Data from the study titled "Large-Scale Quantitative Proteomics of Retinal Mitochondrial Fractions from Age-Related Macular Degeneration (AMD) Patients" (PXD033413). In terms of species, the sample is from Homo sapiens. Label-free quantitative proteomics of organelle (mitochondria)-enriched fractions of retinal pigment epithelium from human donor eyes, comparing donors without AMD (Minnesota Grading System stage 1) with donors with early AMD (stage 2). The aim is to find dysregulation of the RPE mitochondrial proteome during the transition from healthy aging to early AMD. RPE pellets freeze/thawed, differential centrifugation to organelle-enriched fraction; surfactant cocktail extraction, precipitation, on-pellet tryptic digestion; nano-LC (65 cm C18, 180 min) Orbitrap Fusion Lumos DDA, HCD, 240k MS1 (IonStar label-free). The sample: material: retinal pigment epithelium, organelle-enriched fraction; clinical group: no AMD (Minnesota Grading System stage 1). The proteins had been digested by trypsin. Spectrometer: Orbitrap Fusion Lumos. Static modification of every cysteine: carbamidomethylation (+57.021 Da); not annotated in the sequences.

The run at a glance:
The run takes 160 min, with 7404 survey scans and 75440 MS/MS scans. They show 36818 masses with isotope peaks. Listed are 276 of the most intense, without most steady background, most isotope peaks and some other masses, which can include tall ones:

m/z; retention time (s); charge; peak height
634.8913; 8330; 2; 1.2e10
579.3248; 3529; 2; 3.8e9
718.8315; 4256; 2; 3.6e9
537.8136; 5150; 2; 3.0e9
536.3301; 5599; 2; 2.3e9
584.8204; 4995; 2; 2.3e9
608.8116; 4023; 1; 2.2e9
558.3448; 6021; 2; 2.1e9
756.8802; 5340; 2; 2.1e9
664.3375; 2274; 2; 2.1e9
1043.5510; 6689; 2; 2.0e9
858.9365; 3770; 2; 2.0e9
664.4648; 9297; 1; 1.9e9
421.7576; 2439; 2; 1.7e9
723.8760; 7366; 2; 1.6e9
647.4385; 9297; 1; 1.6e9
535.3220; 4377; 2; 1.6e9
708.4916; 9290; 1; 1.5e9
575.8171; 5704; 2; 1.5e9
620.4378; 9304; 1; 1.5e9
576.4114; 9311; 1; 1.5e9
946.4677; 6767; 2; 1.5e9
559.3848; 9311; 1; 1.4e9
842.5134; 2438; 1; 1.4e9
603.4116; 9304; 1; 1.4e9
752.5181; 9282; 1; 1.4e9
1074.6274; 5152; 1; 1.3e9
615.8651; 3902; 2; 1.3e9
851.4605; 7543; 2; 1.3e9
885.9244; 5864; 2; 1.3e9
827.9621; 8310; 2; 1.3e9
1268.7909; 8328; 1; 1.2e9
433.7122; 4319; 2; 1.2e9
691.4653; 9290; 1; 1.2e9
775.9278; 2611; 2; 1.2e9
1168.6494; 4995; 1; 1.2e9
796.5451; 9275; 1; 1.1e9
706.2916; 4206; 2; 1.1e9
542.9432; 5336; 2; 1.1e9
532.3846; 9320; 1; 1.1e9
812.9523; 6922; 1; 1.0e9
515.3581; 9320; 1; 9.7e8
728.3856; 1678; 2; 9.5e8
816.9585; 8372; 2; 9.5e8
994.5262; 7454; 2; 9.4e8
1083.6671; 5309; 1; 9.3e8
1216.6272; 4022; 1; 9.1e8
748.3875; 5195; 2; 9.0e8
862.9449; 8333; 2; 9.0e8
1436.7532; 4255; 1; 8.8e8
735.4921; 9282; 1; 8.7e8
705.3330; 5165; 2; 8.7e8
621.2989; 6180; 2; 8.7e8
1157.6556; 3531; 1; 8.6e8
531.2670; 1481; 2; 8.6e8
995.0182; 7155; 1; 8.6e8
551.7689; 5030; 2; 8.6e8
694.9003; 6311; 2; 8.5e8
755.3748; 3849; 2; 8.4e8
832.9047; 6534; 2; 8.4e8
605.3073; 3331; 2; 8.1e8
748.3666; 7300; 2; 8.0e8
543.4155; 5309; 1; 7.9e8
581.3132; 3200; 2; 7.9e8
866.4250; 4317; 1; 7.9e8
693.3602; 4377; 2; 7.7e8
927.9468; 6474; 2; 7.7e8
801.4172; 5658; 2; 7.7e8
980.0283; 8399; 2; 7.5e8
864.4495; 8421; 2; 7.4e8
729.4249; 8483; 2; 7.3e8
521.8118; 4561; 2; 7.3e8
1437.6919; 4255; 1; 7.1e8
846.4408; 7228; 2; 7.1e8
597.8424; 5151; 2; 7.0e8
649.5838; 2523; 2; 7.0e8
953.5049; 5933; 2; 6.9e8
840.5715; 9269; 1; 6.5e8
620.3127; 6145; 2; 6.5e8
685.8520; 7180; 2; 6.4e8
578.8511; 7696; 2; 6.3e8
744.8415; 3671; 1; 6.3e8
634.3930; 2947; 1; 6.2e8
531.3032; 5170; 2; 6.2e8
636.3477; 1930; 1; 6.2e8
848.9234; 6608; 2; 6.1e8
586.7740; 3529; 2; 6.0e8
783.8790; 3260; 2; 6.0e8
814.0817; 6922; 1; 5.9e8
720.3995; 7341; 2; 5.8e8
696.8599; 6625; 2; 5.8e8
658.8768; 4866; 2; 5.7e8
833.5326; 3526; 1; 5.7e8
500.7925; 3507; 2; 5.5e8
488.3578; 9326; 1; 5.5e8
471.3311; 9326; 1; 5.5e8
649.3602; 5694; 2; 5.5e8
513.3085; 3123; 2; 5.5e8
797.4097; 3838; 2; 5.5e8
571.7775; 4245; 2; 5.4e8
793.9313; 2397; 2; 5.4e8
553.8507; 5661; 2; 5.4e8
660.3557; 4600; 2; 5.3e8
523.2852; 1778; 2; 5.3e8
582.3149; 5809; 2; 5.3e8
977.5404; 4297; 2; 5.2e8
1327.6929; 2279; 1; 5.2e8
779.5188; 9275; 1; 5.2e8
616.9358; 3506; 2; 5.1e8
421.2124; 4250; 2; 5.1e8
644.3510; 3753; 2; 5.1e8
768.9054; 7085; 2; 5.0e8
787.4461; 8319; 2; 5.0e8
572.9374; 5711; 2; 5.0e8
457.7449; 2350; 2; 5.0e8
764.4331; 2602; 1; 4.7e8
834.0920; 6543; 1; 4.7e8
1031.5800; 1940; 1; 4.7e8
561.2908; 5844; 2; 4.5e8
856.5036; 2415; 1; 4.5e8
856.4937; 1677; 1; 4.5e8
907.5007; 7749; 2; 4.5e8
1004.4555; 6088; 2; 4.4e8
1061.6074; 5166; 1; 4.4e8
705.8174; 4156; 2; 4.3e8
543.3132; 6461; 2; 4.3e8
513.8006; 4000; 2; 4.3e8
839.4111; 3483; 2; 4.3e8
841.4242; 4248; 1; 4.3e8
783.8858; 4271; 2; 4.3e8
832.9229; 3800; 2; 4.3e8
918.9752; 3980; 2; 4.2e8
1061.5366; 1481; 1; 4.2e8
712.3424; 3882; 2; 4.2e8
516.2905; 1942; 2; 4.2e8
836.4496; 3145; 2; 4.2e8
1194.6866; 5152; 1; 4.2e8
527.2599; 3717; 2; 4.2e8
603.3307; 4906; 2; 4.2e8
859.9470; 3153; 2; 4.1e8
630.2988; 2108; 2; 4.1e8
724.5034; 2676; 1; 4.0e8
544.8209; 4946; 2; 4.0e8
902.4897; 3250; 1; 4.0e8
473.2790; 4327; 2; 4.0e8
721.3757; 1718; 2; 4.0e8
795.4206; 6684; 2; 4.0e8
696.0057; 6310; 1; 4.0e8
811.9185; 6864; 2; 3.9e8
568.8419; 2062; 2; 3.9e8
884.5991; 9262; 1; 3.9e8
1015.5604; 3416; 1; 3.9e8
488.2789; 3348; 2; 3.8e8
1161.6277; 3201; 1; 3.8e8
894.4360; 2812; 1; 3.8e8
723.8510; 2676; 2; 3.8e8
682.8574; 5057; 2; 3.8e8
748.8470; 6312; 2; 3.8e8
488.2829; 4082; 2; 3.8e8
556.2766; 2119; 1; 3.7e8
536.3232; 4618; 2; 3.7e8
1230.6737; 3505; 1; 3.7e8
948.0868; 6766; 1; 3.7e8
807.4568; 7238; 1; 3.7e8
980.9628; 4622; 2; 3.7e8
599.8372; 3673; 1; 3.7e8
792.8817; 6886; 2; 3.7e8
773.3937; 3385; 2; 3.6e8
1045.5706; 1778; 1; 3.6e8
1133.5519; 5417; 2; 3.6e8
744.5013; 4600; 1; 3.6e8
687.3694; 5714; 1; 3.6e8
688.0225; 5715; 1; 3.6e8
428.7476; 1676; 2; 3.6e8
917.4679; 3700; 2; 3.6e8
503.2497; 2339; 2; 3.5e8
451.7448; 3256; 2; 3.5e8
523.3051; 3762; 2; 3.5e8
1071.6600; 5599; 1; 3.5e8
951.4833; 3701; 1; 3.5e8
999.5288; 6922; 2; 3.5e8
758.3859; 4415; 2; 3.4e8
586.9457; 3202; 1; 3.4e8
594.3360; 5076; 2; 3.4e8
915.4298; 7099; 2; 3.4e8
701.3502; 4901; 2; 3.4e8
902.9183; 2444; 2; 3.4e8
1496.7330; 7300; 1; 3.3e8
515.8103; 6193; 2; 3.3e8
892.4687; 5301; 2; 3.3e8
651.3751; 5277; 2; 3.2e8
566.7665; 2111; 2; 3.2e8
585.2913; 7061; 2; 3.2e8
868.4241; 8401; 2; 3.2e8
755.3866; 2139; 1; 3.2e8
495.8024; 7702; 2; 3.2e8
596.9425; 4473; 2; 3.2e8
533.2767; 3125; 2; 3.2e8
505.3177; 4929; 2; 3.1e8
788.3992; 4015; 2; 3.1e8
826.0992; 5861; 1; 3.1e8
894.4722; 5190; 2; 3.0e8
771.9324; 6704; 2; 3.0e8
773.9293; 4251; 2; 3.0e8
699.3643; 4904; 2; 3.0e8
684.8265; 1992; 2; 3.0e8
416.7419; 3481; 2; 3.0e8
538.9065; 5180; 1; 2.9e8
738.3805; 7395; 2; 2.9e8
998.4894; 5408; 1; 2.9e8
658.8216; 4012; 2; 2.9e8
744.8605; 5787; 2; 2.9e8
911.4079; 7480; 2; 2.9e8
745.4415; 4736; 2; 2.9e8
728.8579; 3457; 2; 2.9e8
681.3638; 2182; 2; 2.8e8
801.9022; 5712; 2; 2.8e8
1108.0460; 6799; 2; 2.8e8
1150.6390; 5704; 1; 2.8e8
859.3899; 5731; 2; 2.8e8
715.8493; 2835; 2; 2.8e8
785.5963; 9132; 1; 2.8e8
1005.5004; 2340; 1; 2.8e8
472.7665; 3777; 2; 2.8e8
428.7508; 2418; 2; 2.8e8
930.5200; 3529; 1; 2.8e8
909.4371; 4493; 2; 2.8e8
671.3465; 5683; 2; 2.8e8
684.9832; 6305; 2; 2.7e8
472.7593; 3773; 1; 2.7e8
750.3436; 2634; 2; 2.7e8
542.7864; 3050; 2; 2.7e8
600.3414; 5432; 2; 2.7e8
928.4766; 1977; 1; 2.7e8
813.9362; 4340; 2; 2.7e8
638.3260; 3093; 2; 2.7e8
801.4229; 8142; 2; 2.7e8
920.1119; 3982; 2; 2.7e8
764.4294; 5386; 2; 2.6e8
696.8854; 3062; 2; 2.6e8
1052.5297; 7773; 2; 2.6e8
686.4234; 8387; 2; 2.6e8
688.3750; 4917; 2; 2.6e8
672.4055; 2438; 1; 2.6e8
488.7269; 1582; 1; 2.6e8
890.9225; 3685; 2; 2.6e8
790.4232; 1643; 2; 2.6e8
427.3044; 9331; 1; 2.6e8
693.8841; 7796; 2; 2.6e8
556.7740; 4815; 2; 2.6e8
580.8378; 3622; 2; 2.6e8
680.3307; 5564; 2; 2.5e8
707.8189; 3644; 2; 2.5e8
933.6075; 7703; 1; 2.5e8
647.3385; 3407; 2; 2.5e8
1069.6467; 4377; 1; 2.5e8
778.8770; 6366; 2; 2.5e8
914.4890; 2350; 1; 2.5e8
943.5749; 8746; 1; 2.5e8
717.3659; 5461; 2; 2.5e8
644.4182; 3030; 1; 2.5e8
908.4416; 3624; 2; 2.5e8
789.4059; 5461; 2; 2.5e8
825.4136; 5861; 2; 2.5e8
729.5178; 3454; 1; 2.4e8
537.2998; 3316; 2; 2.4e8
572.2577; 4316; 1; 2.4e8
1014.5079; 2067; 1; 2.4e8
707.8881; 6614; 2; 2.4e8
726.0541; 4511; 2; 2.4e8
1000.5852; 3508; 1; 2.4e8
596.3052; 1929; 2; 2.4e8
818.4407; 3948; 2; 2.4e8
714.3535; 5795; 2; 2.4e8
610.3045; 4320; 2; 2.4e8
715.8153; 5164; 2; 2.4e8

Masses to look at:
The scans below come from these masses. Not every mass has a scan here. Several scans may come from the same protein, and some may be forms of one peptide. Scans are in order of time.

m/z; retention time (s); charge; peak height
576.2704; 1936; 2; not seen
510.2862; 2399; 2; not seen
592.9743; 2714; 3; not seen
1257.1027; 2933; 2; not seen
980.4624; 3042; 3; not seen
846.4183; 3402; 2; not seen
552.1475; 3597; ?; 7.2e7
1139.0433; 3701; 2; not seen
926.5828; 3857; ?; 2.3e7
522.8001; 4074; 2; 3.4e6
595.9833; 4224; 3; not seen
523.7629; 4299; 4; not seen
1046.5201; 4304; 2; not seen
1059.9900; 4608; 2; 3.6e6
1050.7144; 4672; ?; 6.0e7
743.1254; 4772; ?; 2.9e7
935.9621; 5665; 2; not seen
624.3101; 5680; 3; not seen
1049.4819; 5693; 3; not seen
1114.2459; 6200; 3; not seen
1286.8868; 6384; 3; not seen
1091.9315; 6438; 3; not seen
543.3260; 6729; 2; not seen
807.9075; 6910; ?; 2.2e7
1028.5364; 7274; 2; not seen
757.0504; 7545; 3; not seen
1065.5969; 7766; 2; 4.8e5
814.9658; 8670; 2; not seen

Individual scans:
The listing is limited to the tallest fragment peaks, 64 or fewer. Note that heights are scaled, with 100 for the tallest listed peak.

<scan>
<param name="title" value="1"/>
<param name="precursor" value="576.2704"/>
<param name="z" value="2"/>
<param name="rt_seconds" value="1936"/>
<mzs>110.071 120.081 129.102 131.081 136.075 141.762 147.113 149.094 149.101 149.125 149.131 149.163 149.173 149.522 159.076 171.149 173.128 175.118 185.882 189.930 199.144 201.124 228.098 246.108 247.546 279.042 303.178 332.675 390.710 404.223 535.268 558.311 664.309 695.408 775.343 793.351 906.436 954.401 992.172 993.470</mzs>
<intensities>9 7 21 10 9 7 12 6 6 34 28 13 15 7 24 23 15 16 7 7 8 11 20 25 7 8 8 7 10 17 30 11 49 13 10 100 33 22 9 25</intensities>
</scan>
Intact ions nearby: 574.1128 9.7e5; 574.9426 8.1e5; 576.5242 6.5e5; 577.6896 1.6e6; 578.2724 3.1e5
Fragment matches: 175.118: y1+, 303.178: y2+, 404.223: y3+, 535.268: y4+, 664.309: y5+, 793.351: y6+, 906.436: y7+, 993.470: y8+, 159.076: b2+, 246.108: b3+, 775.343: y6-H2O+, 228.098: b3-H2O+, 131.081: a2+, 173.128: internal SL-CO, 201.124: internal SL
Candidates: {"TGSLEEMTQR": "99%"}

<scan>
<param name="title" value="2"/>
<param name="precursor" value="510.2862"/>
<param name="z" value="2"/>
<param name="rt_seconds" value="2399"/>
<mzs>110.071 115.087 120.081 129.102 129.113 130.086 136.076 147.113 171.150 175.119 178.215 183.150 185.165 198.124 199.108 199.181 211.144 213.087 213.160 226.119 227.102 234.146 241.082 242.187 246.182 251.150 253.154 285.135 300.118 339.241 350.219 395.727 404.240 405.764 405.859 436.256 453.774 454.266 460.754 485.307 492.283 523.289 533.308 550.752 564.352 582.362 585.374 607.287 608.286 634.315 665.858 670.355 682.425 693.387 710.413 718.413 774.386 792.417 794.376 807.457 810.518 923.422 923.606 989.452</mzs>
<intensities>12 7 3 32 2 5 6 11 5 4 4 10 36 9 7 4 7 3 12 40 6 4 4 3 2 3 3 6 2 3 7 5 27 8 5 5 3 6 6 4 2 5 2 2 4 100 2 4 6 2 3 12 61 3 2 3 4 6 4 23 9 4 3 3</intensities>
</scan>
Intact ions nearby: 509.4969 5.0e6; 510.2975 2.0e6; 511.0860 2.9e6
Fragment matches: 147.113: y1+, 246.182: y2+, 523.289: y4+, 670.355: y5+, 460.754: y7++, 213.160: b2+, 350.219: b3+, 129.102: y1-H2O+, 130.086: y1-NH3+, 185.165: a2+, 110.071: imm. H, 120.081: imm. F, 136.076: imm. Y
Candidates: {"VLHFYNVK": "99%"}

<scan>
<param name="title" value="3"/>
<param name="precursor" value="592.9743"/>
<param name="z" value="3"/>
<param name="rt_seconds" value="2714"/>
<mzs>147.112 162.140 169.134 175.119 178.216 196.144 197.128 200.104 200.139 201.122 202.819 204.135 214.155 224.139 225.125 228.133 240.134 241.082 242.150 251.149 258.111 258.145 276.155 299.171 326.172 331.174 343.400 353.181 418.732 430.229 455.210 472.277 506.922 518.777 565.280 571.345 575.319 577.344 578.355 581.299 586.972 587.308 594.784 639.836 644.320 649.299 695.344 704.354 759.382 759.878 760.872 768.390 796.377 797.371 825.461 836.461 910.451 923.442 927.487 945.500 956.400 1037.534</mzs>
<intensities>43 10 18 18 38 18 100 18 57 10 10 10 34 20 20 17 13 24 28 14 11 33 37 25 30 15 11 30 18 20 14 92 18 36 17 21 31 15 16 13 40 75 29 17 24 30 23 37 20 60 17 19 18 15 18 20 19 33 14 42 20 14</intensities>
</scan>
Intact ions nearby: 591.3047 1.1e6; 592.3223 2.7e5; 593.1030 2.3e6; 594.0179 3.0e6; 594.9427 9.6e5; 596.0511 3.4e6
Fragment matches: 147.112: y1+, 276.155: y2+, 472.277: y4+, 571.345: y5+, 836.461: y7+, 418.732: y7++, 518.777: y9++, 575.319: y10++, 639.836: y11++, 704.354: y12++, 768.390: y13++, 242.150: b2+, 258.145: y2-H2O+, 228.133: y4-NH3++, 695.344: y12-H2O++, 759.382: y13-H2O++, 759.878: y13-NH3++, 224.139: b2-H2O+, 225.125: b2-NH3+, 353.181: b3-NH3+, 923.442: b8-H2O+, 594.784: b10-H2O++, 644.320: b11-H2O++, 214.155: a2+, 586.972: prec-H2O+++, 587.308: prec-NH3+++, 169.134: internal VP-CO, 197.128: internal VP, 326.172: internal PVE
Candidates: {"QLQEELAEHQVPVEK": "99%"}

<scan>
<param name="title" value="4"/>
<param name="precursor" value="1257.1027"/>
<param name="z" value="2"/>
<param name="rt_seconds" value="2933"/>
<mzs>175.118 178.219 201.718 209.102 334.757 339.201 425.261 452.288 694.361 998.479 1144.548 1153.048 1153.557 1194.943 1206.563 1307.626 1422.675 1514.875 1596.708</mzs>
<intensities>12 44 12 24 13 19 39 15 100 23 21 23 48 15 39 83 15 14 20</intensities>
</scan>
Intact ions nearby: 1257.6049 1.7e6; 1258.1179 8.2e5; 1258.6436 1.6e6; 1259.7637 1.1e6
Fragment matches: 175.118: y1+, 425.261: y3+, 694.361: y6+, 1307.626: y12+, 1422.675: y13+, 1596.708: y15+, 1153.048: y21++, 209.102: b2+, 1206.563: b11+, 1144.548: y21-NH3++, 339.201: internal PLQ, 452.288: internal PLQL, 1153.557: y21++ 13C
Candidates: {"AHPLQLEQSSDPSNSIDGPDHLR": "90%"}

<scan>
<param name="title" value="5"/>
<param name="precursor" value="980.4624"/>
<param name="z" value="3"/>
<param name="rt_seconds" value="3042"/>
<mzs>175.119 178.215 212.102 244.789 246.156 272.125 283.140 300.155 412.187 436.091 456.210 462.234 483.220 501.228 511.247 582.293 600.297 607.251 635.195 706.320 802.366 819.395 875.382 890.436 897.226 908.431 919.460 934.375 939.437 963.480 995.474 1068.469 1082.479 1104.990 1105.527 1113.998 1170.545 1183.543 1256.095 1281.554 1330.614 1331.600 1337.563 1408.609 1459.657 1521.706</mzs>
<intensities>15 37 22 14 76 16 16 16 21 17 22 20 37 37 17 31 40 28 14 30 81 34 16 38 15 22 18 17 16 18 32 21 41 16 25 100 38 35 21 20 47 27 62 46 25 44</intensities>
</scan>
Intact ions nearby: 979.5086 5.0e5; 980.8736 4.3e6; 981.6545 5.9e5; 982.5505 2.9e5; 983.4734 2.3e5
Fragment matches: 175.119: y1+, 246.156: y2+, 462.234: y4+, 802.366: y7+, 939.437: y8+, 1068.469: y9+, 1337.563: y12+, 1408.609: y13+, 1521.706: y14+, 1113.998: y20++, 1170.545: y21++, 501.228: b6+, 600.297: b7+, 1104.990: y20-H2O++, 212.102: b3-H2O+, 283.140: b4-H2O+, 412.187: b5-H2O+, 483.220: b6-H2O+, 582.293: b7-H2O+, 272.125: internal AEA, 300.155: internal EAV, 706.320: internal PENHEV
Candidates: {"AGTAEAVIPENHEVLAGPDEHPQDTDAR": "90%"}

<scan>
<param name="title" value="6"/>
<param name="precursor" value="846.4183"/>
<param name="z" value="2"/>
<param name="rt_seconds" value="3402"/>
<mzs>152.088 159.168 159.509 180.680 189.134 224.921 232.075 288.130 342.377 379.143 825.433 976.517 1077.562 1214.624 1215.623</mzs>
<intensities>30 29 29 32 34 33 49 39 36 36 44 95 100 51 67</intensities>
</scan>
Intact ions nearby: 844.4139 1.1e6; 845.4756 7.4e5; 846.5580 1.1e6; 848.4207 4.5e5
Fragment matches: 976.517: y9+, 1077.562: y10+, 1214.624: y11+, 232.075: b2+, 379.143: b3+, 1215.623: y11+ 13C
Candidates: {"ACFVHTGVYNLGTPR": "90%"}

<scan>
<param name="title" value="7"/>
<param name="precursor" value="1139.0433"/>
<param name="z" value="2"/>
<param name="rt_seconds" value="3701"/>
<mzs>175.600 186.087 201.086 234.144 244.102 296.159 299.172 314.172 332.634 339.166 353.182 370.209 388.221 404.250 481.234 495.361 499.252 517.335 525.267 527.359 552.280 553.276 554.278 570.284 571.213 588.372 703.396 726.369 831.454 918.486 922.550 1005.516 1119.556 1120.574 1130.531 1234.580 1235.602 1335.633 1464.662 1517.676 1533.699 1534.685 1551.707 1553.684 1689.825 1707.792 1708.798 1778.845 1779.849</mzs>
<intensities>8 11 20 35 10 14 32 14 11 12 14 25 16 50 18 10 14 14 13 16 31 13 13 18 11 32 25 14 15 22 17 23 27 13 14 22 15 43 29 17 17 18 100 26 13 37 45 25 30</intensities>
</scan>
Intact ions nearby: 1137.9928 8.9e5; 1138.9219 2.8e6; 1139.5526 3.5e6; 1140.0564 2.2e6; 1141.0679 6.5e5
Fragment matches: 234.144: y2+, 404.250: y4+, 517.335: y5+, 588.372: y6+, 703.396: y7+, 831.454: y8+, 918.486: y9+, 1005.516: y10+, 1119.556: y11+, 1234.580: y12+, 1335.633: y13+, 1464.662: y14+, 1551.707: y15+, 1707.792: y17+, 1778.845: y18+, 201.086: b2+, 314.172: b3+, 499.252: b5+, 570.284: b6+, 726.369: b8+, 1533.699: y15-H2O+, 1534.685: y15-NH3+, 296.159: b3-H2O+, 353.182: b4-H2O+, 481.234: b5-H2O+, 552.280: b6-H2O+, 1130.531: prec-NH3++, 186.087: internal GQ, 299.172: internal LGQ, 370.209: internal ALGQ, 1708.798: y17+ 13C, 1779.849: y18+ 13C
Candidates: {"EALGQAGVSETDNSSQDALGLSK": "99%"}

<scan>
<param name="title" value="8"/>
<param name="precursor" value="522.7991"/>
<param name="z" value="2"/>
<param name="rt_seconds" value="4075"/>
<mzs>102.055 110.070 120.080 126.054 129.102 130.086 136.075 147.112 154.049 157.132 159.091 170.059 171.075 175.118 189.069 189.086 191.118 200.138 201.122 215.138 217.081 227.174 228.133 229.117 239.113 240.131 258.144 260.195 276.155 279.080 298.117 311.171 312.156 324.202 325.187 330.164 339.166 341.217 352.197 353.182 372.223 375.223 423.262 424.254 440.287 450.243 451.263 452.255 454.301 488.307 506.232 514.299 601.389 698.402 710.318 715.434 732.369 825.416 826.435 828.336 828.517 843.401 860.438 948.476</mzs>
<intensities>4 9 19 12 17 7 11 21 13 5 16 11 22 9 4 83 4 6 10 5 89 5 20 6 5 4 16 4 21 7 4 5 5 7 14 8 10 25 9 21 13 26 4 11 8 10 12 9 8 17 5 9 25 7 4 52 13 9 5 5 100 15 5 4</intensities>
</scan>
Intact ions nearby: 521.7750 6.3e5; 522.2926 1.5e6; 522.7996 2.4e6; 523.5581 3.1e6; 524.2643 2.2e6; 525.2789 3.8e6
Fragment matches: 147.112: y1+, 276.155: y2+, 375.223: y3+, 488.307: y4+, 601.389: y5+, 715.434: y6+, 828.517: y7+, 217.081: b2+, 330.164: b3+, 129.102: y1-H2O+, 130.086: y1-NH3+, 258.144: y2-H2O+, 698.402: y6-NH3+, 312.156: b3-H2O+, 189.086: a2+, 200.138: internal LN-CO, 201.122: internal VE-CO, 227.174: internal LL, 228.133: internal LN, 229.117: internal VE, 341.217: internal LNL, 440.287: internal NLLV, 454.301: internal LNLL, 102.055: imm. E
Candidates: {"SELNLLVEK": "99%"}

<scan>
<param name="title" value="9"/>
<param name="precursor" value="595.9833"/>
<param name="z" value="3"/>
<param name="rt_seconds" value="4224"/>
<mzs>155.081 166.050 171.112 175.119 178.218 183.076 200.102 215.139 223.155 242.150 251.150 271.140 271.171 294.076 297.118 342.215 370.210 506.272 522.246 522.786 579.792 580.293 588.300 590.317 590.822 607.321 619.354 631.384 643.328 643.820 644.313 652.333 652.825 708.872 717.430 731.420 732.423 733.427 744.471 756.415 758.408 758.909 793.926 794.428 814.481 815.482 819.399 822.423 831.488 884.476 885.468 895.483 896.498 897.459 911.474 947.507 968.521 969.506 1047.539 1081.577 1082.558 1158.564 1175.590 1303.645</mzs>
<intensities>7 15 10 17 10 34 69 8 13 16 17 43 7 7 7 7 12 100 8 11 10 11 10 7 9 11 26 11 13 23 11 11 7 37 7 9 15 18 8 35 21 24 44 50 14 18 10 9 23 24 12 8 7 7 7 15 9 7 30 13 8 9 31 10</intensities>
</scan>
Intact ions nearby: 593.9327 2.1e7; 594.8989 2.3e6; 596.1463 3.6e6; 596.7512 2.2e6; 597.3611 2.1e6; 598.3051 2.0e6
Fragment matches: 175.119: y1+, 506.272: y4+, 619.354: y5+, 756.415: y6+, 884.476: y7+, 1047.539: y8+, 1175.590: y9+, 588.300: y9++, 1303.645: y10+, 652.333: y10++, 708.872: y11++, 758.408: y12++, 793.926: y13++, 200.102: b2+, 271.140: b3+, 370.210: b4+, 1158.564: y9-NH3+, 579.792: y9-NH3++, 643.328: y10-H2O++, 643.820: y10-NH3++, 183.076: b2-NH3+, 342.215: a4+, 590.317: prec-NH3+++, 171.112: internal AV, 223.155: internal HL-CO, 242.150: internal LQ, 251.150: internal HL, 580.293: y9-NH3++ 13C, 758.909: y12++ 13C, 794.428: y13++ 13C
Candidates: {"AQAVLQQYQHLPSFR": "99%"}

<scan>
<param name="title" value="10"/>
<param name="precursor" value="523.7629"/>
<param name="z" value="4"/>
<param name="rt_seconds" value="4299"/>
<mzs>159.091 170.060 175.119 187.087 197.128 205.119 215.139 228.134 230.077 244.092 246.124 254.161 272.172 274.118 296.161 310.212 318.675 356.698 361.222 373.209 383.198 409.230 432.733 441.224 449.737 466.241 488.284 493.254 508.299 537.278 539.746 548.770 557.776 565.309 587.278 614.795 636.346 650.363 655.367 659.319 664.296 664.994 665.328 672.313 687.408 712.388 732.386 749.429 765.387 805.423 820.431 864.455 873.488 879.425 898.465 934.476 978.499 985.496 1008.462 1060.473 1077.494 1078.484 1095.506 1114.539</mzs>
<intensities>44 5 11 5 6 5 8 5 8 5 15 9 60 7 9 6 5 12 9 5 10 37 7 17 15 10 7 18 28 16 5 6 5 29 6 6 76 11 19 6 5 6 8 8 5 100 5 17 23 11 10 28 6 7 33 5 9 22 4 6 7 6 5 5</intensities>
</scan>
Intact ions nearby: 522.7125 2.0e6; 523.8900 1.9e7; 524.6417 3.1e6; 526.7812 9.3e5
Fragment matches: 175.119: y1+, 272.172: y2+, 409.230: y3+, 205.119: y3++, 508.299: y4+, 655.367: y5+, 712.388: y6+, 356.698: y6++, 898.465: y7+, 449.737: y7++, 985.496: y8+, 493.254: y8++, 1114.539: y9+, 557.776: y9++, 614.795: y10++, 672.313: y11++, 664.994: y17+++, 197.128: b2+, 565.309: b5+, 636.346: b6+, 318.675: b6++, 749.429: b7+, 864.455: b8+, 432.733: b8++, 978.499: b9+, 254.161: y2-H2O+, 441.224: y7-NH3++, 548.770: y9-H2O++, 230.077: internal DN, 244.092: internal NE, 246.124: internal SW-CO, 274.118: internal SW, 466.241: internal PRPD, 537.278: internal PRPDA, 650.363: internal PRPDAL, 159.091: imm. W, 665.328: y17+++ 13C
Candidates: {"VPRPDALDNESWGFVHPR": "99%"}

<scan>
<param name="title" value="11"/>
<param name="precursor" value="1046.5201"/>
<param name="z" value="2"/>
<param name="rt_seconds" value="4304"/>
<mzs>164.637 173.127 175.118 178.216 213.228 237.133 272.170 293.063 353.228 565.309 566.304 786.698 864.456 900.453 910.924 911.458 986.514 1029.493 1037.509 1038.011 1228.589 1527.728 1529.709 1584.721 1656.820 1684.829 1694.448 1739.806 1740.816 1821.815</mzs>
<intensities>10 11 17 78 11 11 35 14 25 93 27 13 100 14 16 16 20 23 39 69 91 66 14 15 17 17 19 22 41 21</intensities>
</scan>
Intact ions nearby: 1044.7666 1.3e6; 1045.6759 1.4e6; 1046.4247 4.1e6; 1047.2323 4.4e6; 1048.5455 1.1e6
Same neutral mass as scan 10, at another charge and at about the same time. The peaks in common include scan 10's b5+, b8+, y1+ and y2+.
Fragment matches: 175.118: y1+, 272.170: y2+, 1228.589: y10+, 1527.728: y13+, 1739.806: y15+, 353.228: b3+, 565.309: b5+, 864.456: b8+, 1584.721: b14+, 910.924: b16++, 1037.509: prec-H2O++, 1038.011: prec-NH3++, 237.133: internal VH, 1740.816: y15+ 13C
Candidates: {"VPRPDALDNESWGFVHPR": "90%"}

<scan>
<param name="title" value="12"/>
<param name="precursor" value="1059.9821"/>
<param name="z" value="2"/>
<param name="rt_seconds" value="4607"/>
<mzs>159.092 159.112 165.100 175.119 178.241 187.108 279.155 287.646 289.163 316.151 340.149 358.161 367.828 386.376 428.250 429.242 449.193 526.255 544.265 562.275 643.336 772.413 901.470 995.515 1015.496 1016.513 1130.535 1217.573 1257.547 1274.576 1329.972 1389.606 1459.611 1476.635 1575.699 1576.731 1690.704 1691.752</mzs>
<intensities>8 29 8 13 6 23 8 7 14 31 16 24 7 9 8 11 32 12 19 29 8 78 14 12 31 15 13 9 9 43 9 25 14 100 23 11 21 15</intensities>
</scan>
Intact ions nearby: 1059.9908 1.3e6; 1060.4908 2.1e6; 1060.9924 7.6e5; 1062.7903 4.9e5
Fragment matches: 175.119: y1+, 289.163: y2+, 449.193: y3+, 562.275: y4+, 772.413: y6+, 901.470: y7+, 1015.496: y8+, 1130.535: y9+, 1217.573: y10+, 1274.576: y11+, 1389.606: y12+, 1476.635: y13+, 1575.699: y14+, 1690.704: y15+, 187.108: b2+, 316.151: b3+, 429.242: b4+, 544.265: b5+, 643.336: b6+, 1257.547: y11-NH3+, 1459.611: y13-NH3+, 526.255: b5-H2O+, 159.112: a2+, 340.149: internal ELD-H2O, 358.161: internal ELD
Candidates: {"SVELDVSDGSDNEPILCNR": "99%"}

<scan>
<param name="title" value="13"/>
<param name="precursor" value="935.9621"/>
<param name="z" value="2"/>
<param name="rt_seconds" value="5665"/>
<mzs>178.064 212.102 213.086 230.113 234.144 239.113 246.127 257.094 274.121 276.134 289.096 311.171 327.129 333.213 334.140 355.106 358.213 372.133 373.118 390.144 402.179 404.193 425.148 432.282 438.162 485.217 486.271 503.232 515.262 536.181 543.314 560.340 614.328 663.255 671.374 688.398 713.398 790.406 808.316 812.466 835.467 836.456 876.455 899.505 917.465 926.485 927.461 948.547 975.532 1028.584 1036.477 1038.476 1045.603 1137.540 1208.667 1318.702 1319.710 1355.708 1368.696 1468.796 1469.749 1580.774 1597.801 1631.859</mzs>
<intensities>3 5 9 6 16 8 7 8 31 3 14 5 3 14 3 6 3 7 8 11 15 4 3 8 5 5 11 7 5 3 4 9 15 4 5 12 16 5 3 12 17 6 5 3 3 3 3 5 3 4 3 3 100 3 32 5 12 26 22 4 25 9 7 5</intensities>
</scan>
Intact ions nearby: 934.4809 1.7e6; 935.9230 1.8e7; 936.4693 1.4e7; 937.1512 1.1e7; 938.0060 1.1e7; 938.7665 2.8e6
Fragment matches: 234.144: y2+, 333.213: y3+, 432.282: y4+, 560.340: y5+, 688.398: y6+, 835.467: y7+, 948.547: y8+, 1045.603: y9+, 1208.667: y10+, 1368.696: y11+, 1469.749: y12+, 1597.801: y13+, 274.121: b2+, 402.179: b3+, 503.232: b4+, 663.255: b5+, 543.314: y5-NH3+, 671.374: y6-NH3+, 1028.584: y9-NH3+, 1580.774: y13-NH3+, 790.406: y13-H2O++, 485.217: b4-H2O+, 808.316: b6-H2O+, 246.127: a2+, 212.102: internal QT-H2O, 230.113: internal QT, 276.134: internal FQ, 289.096: internal CQ, 358.213: internal PLF, 372.133: internal CQT-H2O, 390.144: internal CQT, 404.193: internal FQQ, 425.148: internal TCY, 486.271: internal PLFQ, 614.328: internal PLFQQ, 713.398: internal PLFQQV
Candidates: {"LCQTCYPLFQQVVSK": "99%"}

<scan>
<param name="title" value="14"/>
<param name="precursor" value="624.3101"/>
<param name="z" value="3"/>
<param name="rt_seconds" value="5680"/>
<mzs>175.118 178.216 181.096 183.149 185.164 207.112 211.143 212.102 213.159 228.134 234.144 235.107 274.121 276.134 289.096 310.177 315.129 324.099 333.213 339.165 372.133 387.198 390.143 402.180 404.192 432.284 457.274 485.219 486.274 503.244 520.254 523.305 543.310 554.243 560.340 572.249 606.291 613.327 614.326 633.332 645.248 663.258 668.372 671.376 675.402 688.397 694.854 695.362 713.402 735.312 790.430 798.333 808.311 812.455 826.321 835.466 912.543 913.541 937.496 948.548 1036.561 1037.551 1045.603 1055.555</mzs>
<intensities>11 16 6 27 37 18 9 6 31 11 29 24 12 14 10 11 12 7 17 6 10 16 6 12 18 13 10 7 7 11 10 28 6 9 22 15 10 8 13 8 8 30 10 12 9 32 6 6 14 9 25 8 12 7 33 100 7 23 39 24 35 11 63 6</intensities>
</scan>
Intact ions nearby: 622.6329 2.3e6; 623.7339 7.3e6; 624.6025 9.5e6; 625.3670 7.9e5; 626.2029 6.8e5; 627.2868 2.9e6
The same neutral mass as scan 13, at another charge and at about the same time. Shared peaks include scan 13's y2+, y3+, y4+, y5+, y6+, y7+, y8+ and y9+.
Fragment matches: 234.144: y2+, 333.213: y3+, 432.284: y4+, 560.340: y5+, 688.397: y6+, 835.466: y7+, 948.548: y8+, 1045.603: y9+, 523.305: y9++, 274.121: b2+, 402.180: b3+, 663.258: b5+, 826.321: b6+, 543.310: y5-NH3+, 671.376: y6-NH3+, 485.219: b4-H2O+, 645.248: b5-H2O+, 808.311: b6-H2O+, 183.149: internal PL-CO, 211.143: internal PL, 228.134: internal QV, 276.134: internal FQ, 289.096: internal CQ, 324.099: internal CY, 372.133: internal CQT-H2O, 390.143: internal CQT, 404.192: internal FQQ, 486.274: internal PLFQ, 614.326: internal PLFQQ, 713.402: internal PLFQQV
Candidates: {"LCQTCYPLFQQVVSK": "99%"}

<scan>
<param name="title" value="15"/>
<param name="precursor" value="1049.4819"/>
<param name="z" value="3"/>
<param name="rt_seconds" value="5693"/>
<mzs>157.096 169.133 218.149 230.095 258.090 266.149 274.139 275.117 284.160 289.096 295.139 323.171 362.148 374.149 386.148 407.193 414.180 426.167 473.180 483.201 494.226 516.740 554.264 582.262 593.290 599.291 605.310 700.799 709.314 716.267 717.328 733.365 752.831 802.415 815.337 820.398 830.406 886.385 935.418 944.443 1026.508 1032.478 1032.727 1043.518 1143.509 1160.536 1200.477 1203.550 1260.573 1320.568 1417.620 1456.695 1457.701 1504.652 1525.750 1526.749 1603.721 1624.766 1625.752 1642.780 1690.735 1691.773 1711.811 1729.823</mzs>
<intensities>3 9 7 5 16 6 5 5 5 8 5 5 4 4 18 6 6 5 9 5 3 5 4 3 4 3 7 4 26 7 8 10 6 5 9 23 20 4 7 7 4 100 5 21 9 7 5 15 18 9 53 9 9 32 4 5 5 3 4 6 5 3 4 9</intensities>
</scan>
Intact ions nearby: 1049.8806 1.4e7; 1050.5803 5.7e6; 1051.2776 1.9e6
Fragment matches: 218.149: y2+, 605.310: y5+, 733.365: y7+, 820.398: y8+, 935.418: y9+, 1032.478: y10+, 516.740: y10++, 1160.536: y11+, 1320.568: y12+, 1417.620: y13+, 709.314: y13++, 1504.652: y14+, 752.831: y14++, 1603.721: y15+, 1690.735: y16+, 407.193: b3+, 554.264: b4+, 717.328: b5+, 830.406: b6+, 944.443: b7+, 1043.518: b8+, 1203.550: b9+, 1260.573: b10+, 1456.695: b12+, 1642.780: b14+, 1729.823: b15+, 1143.509: y11-NH3+, 700.799: y13-NH3++, 1624.766: b14-H2O+, 1625.752: b14-NH3+, 1711.811: b15-H2O+, 802.415: a6+, 230.095: internal PC-CO, 258.090: internal PC, 266.149: internal PVS-H2O, 274.139: internal SVS, 284.160: internal PVS, 289.096: internal CQ, 374.149: internal NVC, 386.148: internal PCQ, 414.180: internal VCGP, 426.167: internal YDF, 473.180: internal SPCQ, 483.201: internal PCQP, 1457.701: b12+ 13C
Candidates: {"KYDFYINVCGPVSVSPCQPDSGACQVAK": "99%"}

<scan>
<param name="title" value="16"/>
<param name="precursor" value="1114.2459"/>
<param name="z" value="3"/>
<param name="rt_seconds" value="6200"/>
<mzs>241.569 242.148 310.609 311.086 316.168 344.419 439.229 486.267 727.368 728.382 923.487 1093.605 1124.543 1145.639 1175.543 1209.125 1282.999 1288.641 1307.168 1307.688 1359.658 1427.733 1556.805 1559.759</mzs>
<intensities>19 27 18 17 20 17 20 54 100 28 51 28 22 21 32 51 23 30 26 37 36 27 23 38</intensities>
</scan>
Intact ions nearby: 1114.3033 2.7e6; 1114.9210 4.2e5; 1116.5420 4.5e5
Fragment matches: 486.267: y5+, 727.368: y8+, 923.487: y10+, 1093.605: y12+, 316.168: b3+, 1556.805: b15+, 1209.125: b23++, 1307.168: b25++, 1427.733: b28++, 242.148: internal LQ
Candidates: {"MALLQEFASRPLGAAPQAEHQGLPVPGSPGGQK as its M+1 isotope": "60%", "other": "40%"}

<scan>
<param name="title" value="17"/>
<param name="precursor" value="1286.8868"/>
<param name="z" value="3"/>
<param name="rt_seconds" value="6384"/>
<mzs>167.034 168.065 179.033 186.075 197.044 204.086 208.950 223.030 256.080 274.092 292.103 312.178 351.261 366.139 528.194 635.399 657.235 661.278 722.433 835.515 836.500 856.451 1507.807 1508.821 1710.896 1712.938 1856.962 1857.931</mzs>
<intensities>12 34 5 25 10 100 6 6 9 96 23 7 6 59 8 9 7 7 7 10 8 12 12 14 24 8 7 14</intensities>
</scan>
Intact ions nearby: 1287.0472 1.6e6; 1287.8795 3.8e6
Fragment matches: 312.178: y2+, 635.399: y5+, 722.433: y6+, 835.515: y7+, 168.065: HexNAc-2H2O, 186.075: HexNAc-H2O, 204.086: HexNAc, 274.092: NeuAc-H2O, 292.103: NeuAc, 366.139: HexHexNAc, 528.194: Hex2HexNAc, 657.235: HexHexNAcNeuAc, 1507.807: Y0+, 1710.896: Y1+, 1856.962: Y1+Fuc+, 1508.821: Y0+ 13C
Candidates: {"N(+2350.83)GSSIVDLSPLIHR": "90%"}

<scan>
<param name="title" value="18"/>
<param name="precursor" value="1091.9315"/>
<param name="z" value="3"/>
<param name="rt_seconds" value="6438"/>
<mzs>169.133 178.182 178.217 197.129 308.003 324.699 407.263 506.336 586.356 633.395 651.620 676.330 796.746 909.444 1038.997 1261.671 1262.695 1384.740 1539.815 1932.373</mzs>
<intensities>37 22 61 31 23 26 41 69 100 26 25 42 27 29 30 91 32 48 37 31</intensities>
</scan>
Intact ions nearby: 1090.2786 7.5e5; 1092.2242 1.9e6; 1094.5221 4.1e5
Fragment matches: 586.356: y5+, 1261.671: y12+, 1384.740: y28++, 197.129: b2+, 506.336: b5+, 1539.815: y15-NH3+, 169.133: a2+, 407.263: internal PPVL
Candidates: {"VPPVLPAPLTPHGTSPVGPPTPPPAPTDPQLTK": "60%", "other": "40%"}

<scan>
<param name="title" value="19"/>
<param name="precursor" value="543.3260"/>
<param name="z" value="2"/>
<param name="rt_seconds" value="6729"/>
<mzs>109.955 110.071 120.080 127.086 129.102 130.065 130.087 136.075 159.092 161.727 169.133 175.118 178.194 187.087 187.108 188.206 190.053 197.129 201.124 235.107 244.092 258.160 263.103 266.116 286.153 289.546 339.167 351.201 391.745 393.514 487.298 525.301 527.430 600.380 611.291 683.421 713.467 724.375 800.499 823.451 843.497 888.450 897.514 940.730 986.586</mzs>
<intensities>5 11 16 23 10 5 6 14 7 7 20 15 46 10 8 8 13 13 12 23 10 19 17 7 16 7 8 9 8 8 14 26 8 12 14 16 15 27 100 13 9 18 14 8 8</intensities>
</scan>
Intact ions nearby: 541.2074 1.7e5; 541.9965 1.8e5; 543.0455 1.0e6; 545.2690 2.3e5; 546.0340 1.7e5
Fragment matches: 175.118: y1+, 487.298: y4+, 600.380: y5+, 713.467: y6+, 800.499: y7+, 986.586: y8+, 286.153: b2+, 391.745: y7-H2O++, 258.160: a2+, 159.092: imm. W
Candidates: {"VWSLIQLAR": "99%"}

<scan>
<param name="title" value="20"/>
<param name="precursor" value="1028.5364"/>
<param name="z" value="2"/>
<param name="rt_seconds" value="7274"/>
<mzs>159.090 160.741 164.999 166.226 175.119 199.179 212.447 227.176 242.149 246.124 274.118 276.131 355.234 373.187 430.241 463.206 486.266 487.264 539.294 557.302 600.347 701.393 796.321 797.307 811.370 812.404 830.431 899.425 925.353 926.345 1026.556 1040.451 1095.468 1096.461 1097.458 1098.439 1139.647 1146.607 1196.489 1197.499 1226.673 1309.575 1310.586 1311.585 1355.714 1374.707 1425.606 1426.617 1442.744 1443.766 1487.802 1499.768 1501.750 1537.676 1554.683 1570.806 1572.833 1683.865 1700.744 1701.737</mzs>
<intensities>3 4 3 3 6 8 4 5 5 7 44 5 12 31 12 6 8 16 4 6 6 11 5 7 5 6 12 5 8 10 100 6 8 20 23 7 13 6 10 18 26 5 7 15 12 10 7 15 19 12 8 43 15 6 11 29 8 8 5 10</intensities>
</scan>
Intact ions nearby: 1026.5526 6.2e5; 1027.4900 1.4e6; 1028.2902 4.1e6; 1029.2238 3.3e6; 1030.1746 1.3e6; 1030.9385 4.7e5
Fragment matches: 175.119: y1+, 430.241: y4+, 487.264: y5+, 600.347: y6+, 701.393: y7+, 830.431: y8+, 1026.556: y10+, 1139.647: y11+, 1226.673: y12+, 1355.714: y13+, 1442.744: y14+, 1499.768: y15+, 1570.806: y16+, 274.118: b2+, 373.187: b3+, 486.266: b4+, 557.302: b5+, 539.294: b5-H2O+, 899.425: b9-H2O+, 246.124: a2+, 242.149: internal LAG, 159.090: imm. W
Candidates: {"SWVLAGSESLPVETLGPASR": "99%"}

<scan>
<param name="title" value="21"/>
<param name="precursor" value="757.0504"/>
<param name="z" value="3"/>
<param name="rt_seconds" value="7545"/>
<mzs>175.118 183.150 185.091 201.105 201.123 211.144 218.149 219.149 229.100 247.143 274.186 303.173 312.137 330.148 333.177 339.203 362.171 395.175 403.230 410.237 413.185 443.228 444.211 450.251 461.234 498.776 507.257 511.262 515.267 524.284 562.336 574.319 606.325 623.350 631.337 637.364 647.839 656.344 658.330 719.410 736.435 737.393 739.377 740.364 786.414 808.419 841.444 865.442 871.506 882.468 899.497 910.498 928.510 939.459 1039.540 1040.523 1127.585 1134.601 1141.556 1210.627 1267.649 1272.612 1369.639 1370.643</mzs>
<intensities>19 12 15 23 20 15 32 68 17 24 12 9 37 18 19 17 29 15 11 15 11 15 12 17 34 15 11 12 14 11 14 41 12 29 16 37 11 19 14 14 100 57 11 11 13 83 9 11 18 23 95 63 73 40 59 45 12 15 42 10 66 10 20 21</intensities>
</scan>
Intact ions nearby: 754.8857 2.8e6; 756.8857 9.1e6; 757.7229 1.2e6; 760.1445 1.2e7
Fragment matches: -
Candidates: unknown
Part of the spectrum fits: LPLQANVYPMTTMAYIQDAK, charge 3, m/z 756.72; its peaks: 211.144: b2+, 218.149: y2+, 333.177: y3+, 461.234: y4+, 574.319: y5+, 637.364: b6+, 736.435: b7+, 808.419: y7+, 899.497: b8+, 939.459: y8+, 1127.585: b10+, 1141.556: y10+

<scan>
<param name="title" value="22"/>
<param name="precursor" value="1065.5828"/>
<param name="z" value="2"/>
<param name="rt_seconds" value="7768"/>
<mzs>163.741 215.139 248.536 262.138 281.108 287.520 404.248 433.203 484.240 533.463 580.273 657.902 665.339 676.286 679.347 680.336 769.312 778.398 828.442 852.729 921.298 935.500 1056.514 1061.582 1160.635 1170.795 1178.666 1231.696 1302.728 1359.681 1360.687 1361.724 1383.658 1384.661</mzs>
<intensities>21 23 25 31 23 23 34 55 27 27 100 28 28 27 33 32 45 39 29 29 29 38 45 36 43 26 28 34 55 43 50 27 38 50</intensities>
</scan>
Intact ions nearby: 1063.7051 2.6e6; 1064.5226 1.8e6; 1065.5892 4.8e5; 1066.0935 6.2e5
Fragment matches: 404.248: y4+, 1061.582: y10+, 1160.635: y11+, 1231.696: y12+, 1302.728: y13+, 215.139: b2+, 828.442: b8+, 484.240: b5-H2O+
Candidates: {"TIASELNVAAVDTNLTLAVSK": "90%"}

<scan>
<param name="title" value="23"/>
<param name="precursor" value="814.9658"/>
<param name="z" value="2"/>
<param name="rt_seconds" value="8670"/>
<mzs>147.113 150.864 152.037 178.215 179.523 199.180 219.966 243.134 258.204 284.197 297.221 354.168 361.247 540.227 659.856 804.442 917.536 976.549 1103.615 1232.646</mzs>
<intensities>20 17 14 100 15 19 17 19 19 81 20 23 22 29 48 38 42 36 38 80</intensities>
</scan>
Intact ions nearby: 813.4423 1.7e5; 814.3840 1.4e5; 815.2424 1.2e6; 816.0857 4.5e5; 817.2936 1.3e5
Fragment matches: 147.113: y1+, 361.247: y3+, 804.442: y7+, 917.536: y8+, 1103.615: y9+, 1232.646: y10+, 284.197: b3+, 243.134: internal IE
Candidates: {"LGLIEWLENTVTLK": "99%"}

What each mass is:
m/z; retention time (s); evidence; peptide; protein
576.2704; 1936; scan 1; TGSLEEMTQR; MACF1
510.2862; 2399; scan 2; VLHFYNVK; SEC24C
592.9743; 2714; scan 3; QLQEELAEHQVPVEK; MACF1
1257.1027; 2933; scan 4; AHPLQLEQSSDPSNSIDGPDHLR; TRAPPC8
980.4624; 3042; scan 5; AGTAEAVIPENHEVLAGPDEHPQDTDAR; MINDY1
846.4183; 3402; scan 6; ACFVHTGVYNLGTPR; TRAPPC8
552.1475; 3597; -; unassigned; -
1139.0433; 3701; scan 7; EALGQAGVSETDNSSQDALGLSK; PPFIA1
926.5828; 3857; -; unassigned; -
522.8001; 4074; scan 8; SELNLLVEK; MACF1
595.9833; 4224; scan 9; AQAVLQQYQHLPSFR; VPS51
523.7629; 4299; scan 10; VPRPDALDNESWGFVHPR; RETREG3
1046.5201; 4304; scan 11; VPRPDALDNESWGFVHPR; RETREG3
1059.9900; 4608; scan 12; SVELDVSDGSDNEPILCNR; PLCL1
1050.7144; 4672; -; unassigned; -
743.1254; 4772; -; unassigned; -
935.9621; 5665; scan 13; LCQTCYPLFQQVVSK; OSTM1
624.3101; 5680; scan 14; LCQTCYPLFQQVVSK; OSTM1
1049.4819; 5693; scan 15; KYDFYINVCGPVSVSPCQPDSGACQVAK; IGF2R
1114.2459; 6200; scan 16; MALLQEFASRPLGAAPQAEHQGLPVPGSPGGQK as its M+1 isotope (uncertain); CEP170B, if the peptide is right
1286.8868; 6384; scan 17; N(+2350.83)GSSIVDLSPLIHR; IGF2R
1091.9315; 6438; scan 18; VPPVLPAPLTPHGTSPVGPPTPPPAPTDPQLTK (uncertain); CEP170B, if the peptide is right
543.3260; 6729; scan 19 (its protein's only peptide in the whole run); VWSLIQLAR; HPS1 (rests on one peptide)
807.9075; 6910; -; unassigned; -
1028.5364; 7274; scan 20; SWVLAGSESLPVETLGPASR; PBXIP1
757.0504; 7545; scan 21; unassigned; -
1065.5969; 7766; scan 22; TIASELNVAAVDTNLTLAVSK; COG5
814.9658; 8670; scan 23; LGLIEWLENTVTLK; PRKDC

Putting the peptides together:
- Scans 1, 3 and 8: 3 peptides of Microtubule-actin cross-linking factor 1, isoforms 1/2/3/4/5 (MACF1, Q9UPN3). These scans cover residues 1133-1141, 4046-4060 and 5007-5016 of its 7388 residues.
- Scans 4 and 6: 2 peptides of Trafficking protein particle complex subunit 8 (TRAPPC8, Q9Y2L5). These scans cover residues 297-319 and 1392-1406 of its 1435 residues.
- Scans 15 and 17: 2 peptides of Cation-independent mannose-6-phosphate receptor (IGF2R, P11717). These scans cover residues 656-683 and 1656-1669 of its 2491 residues.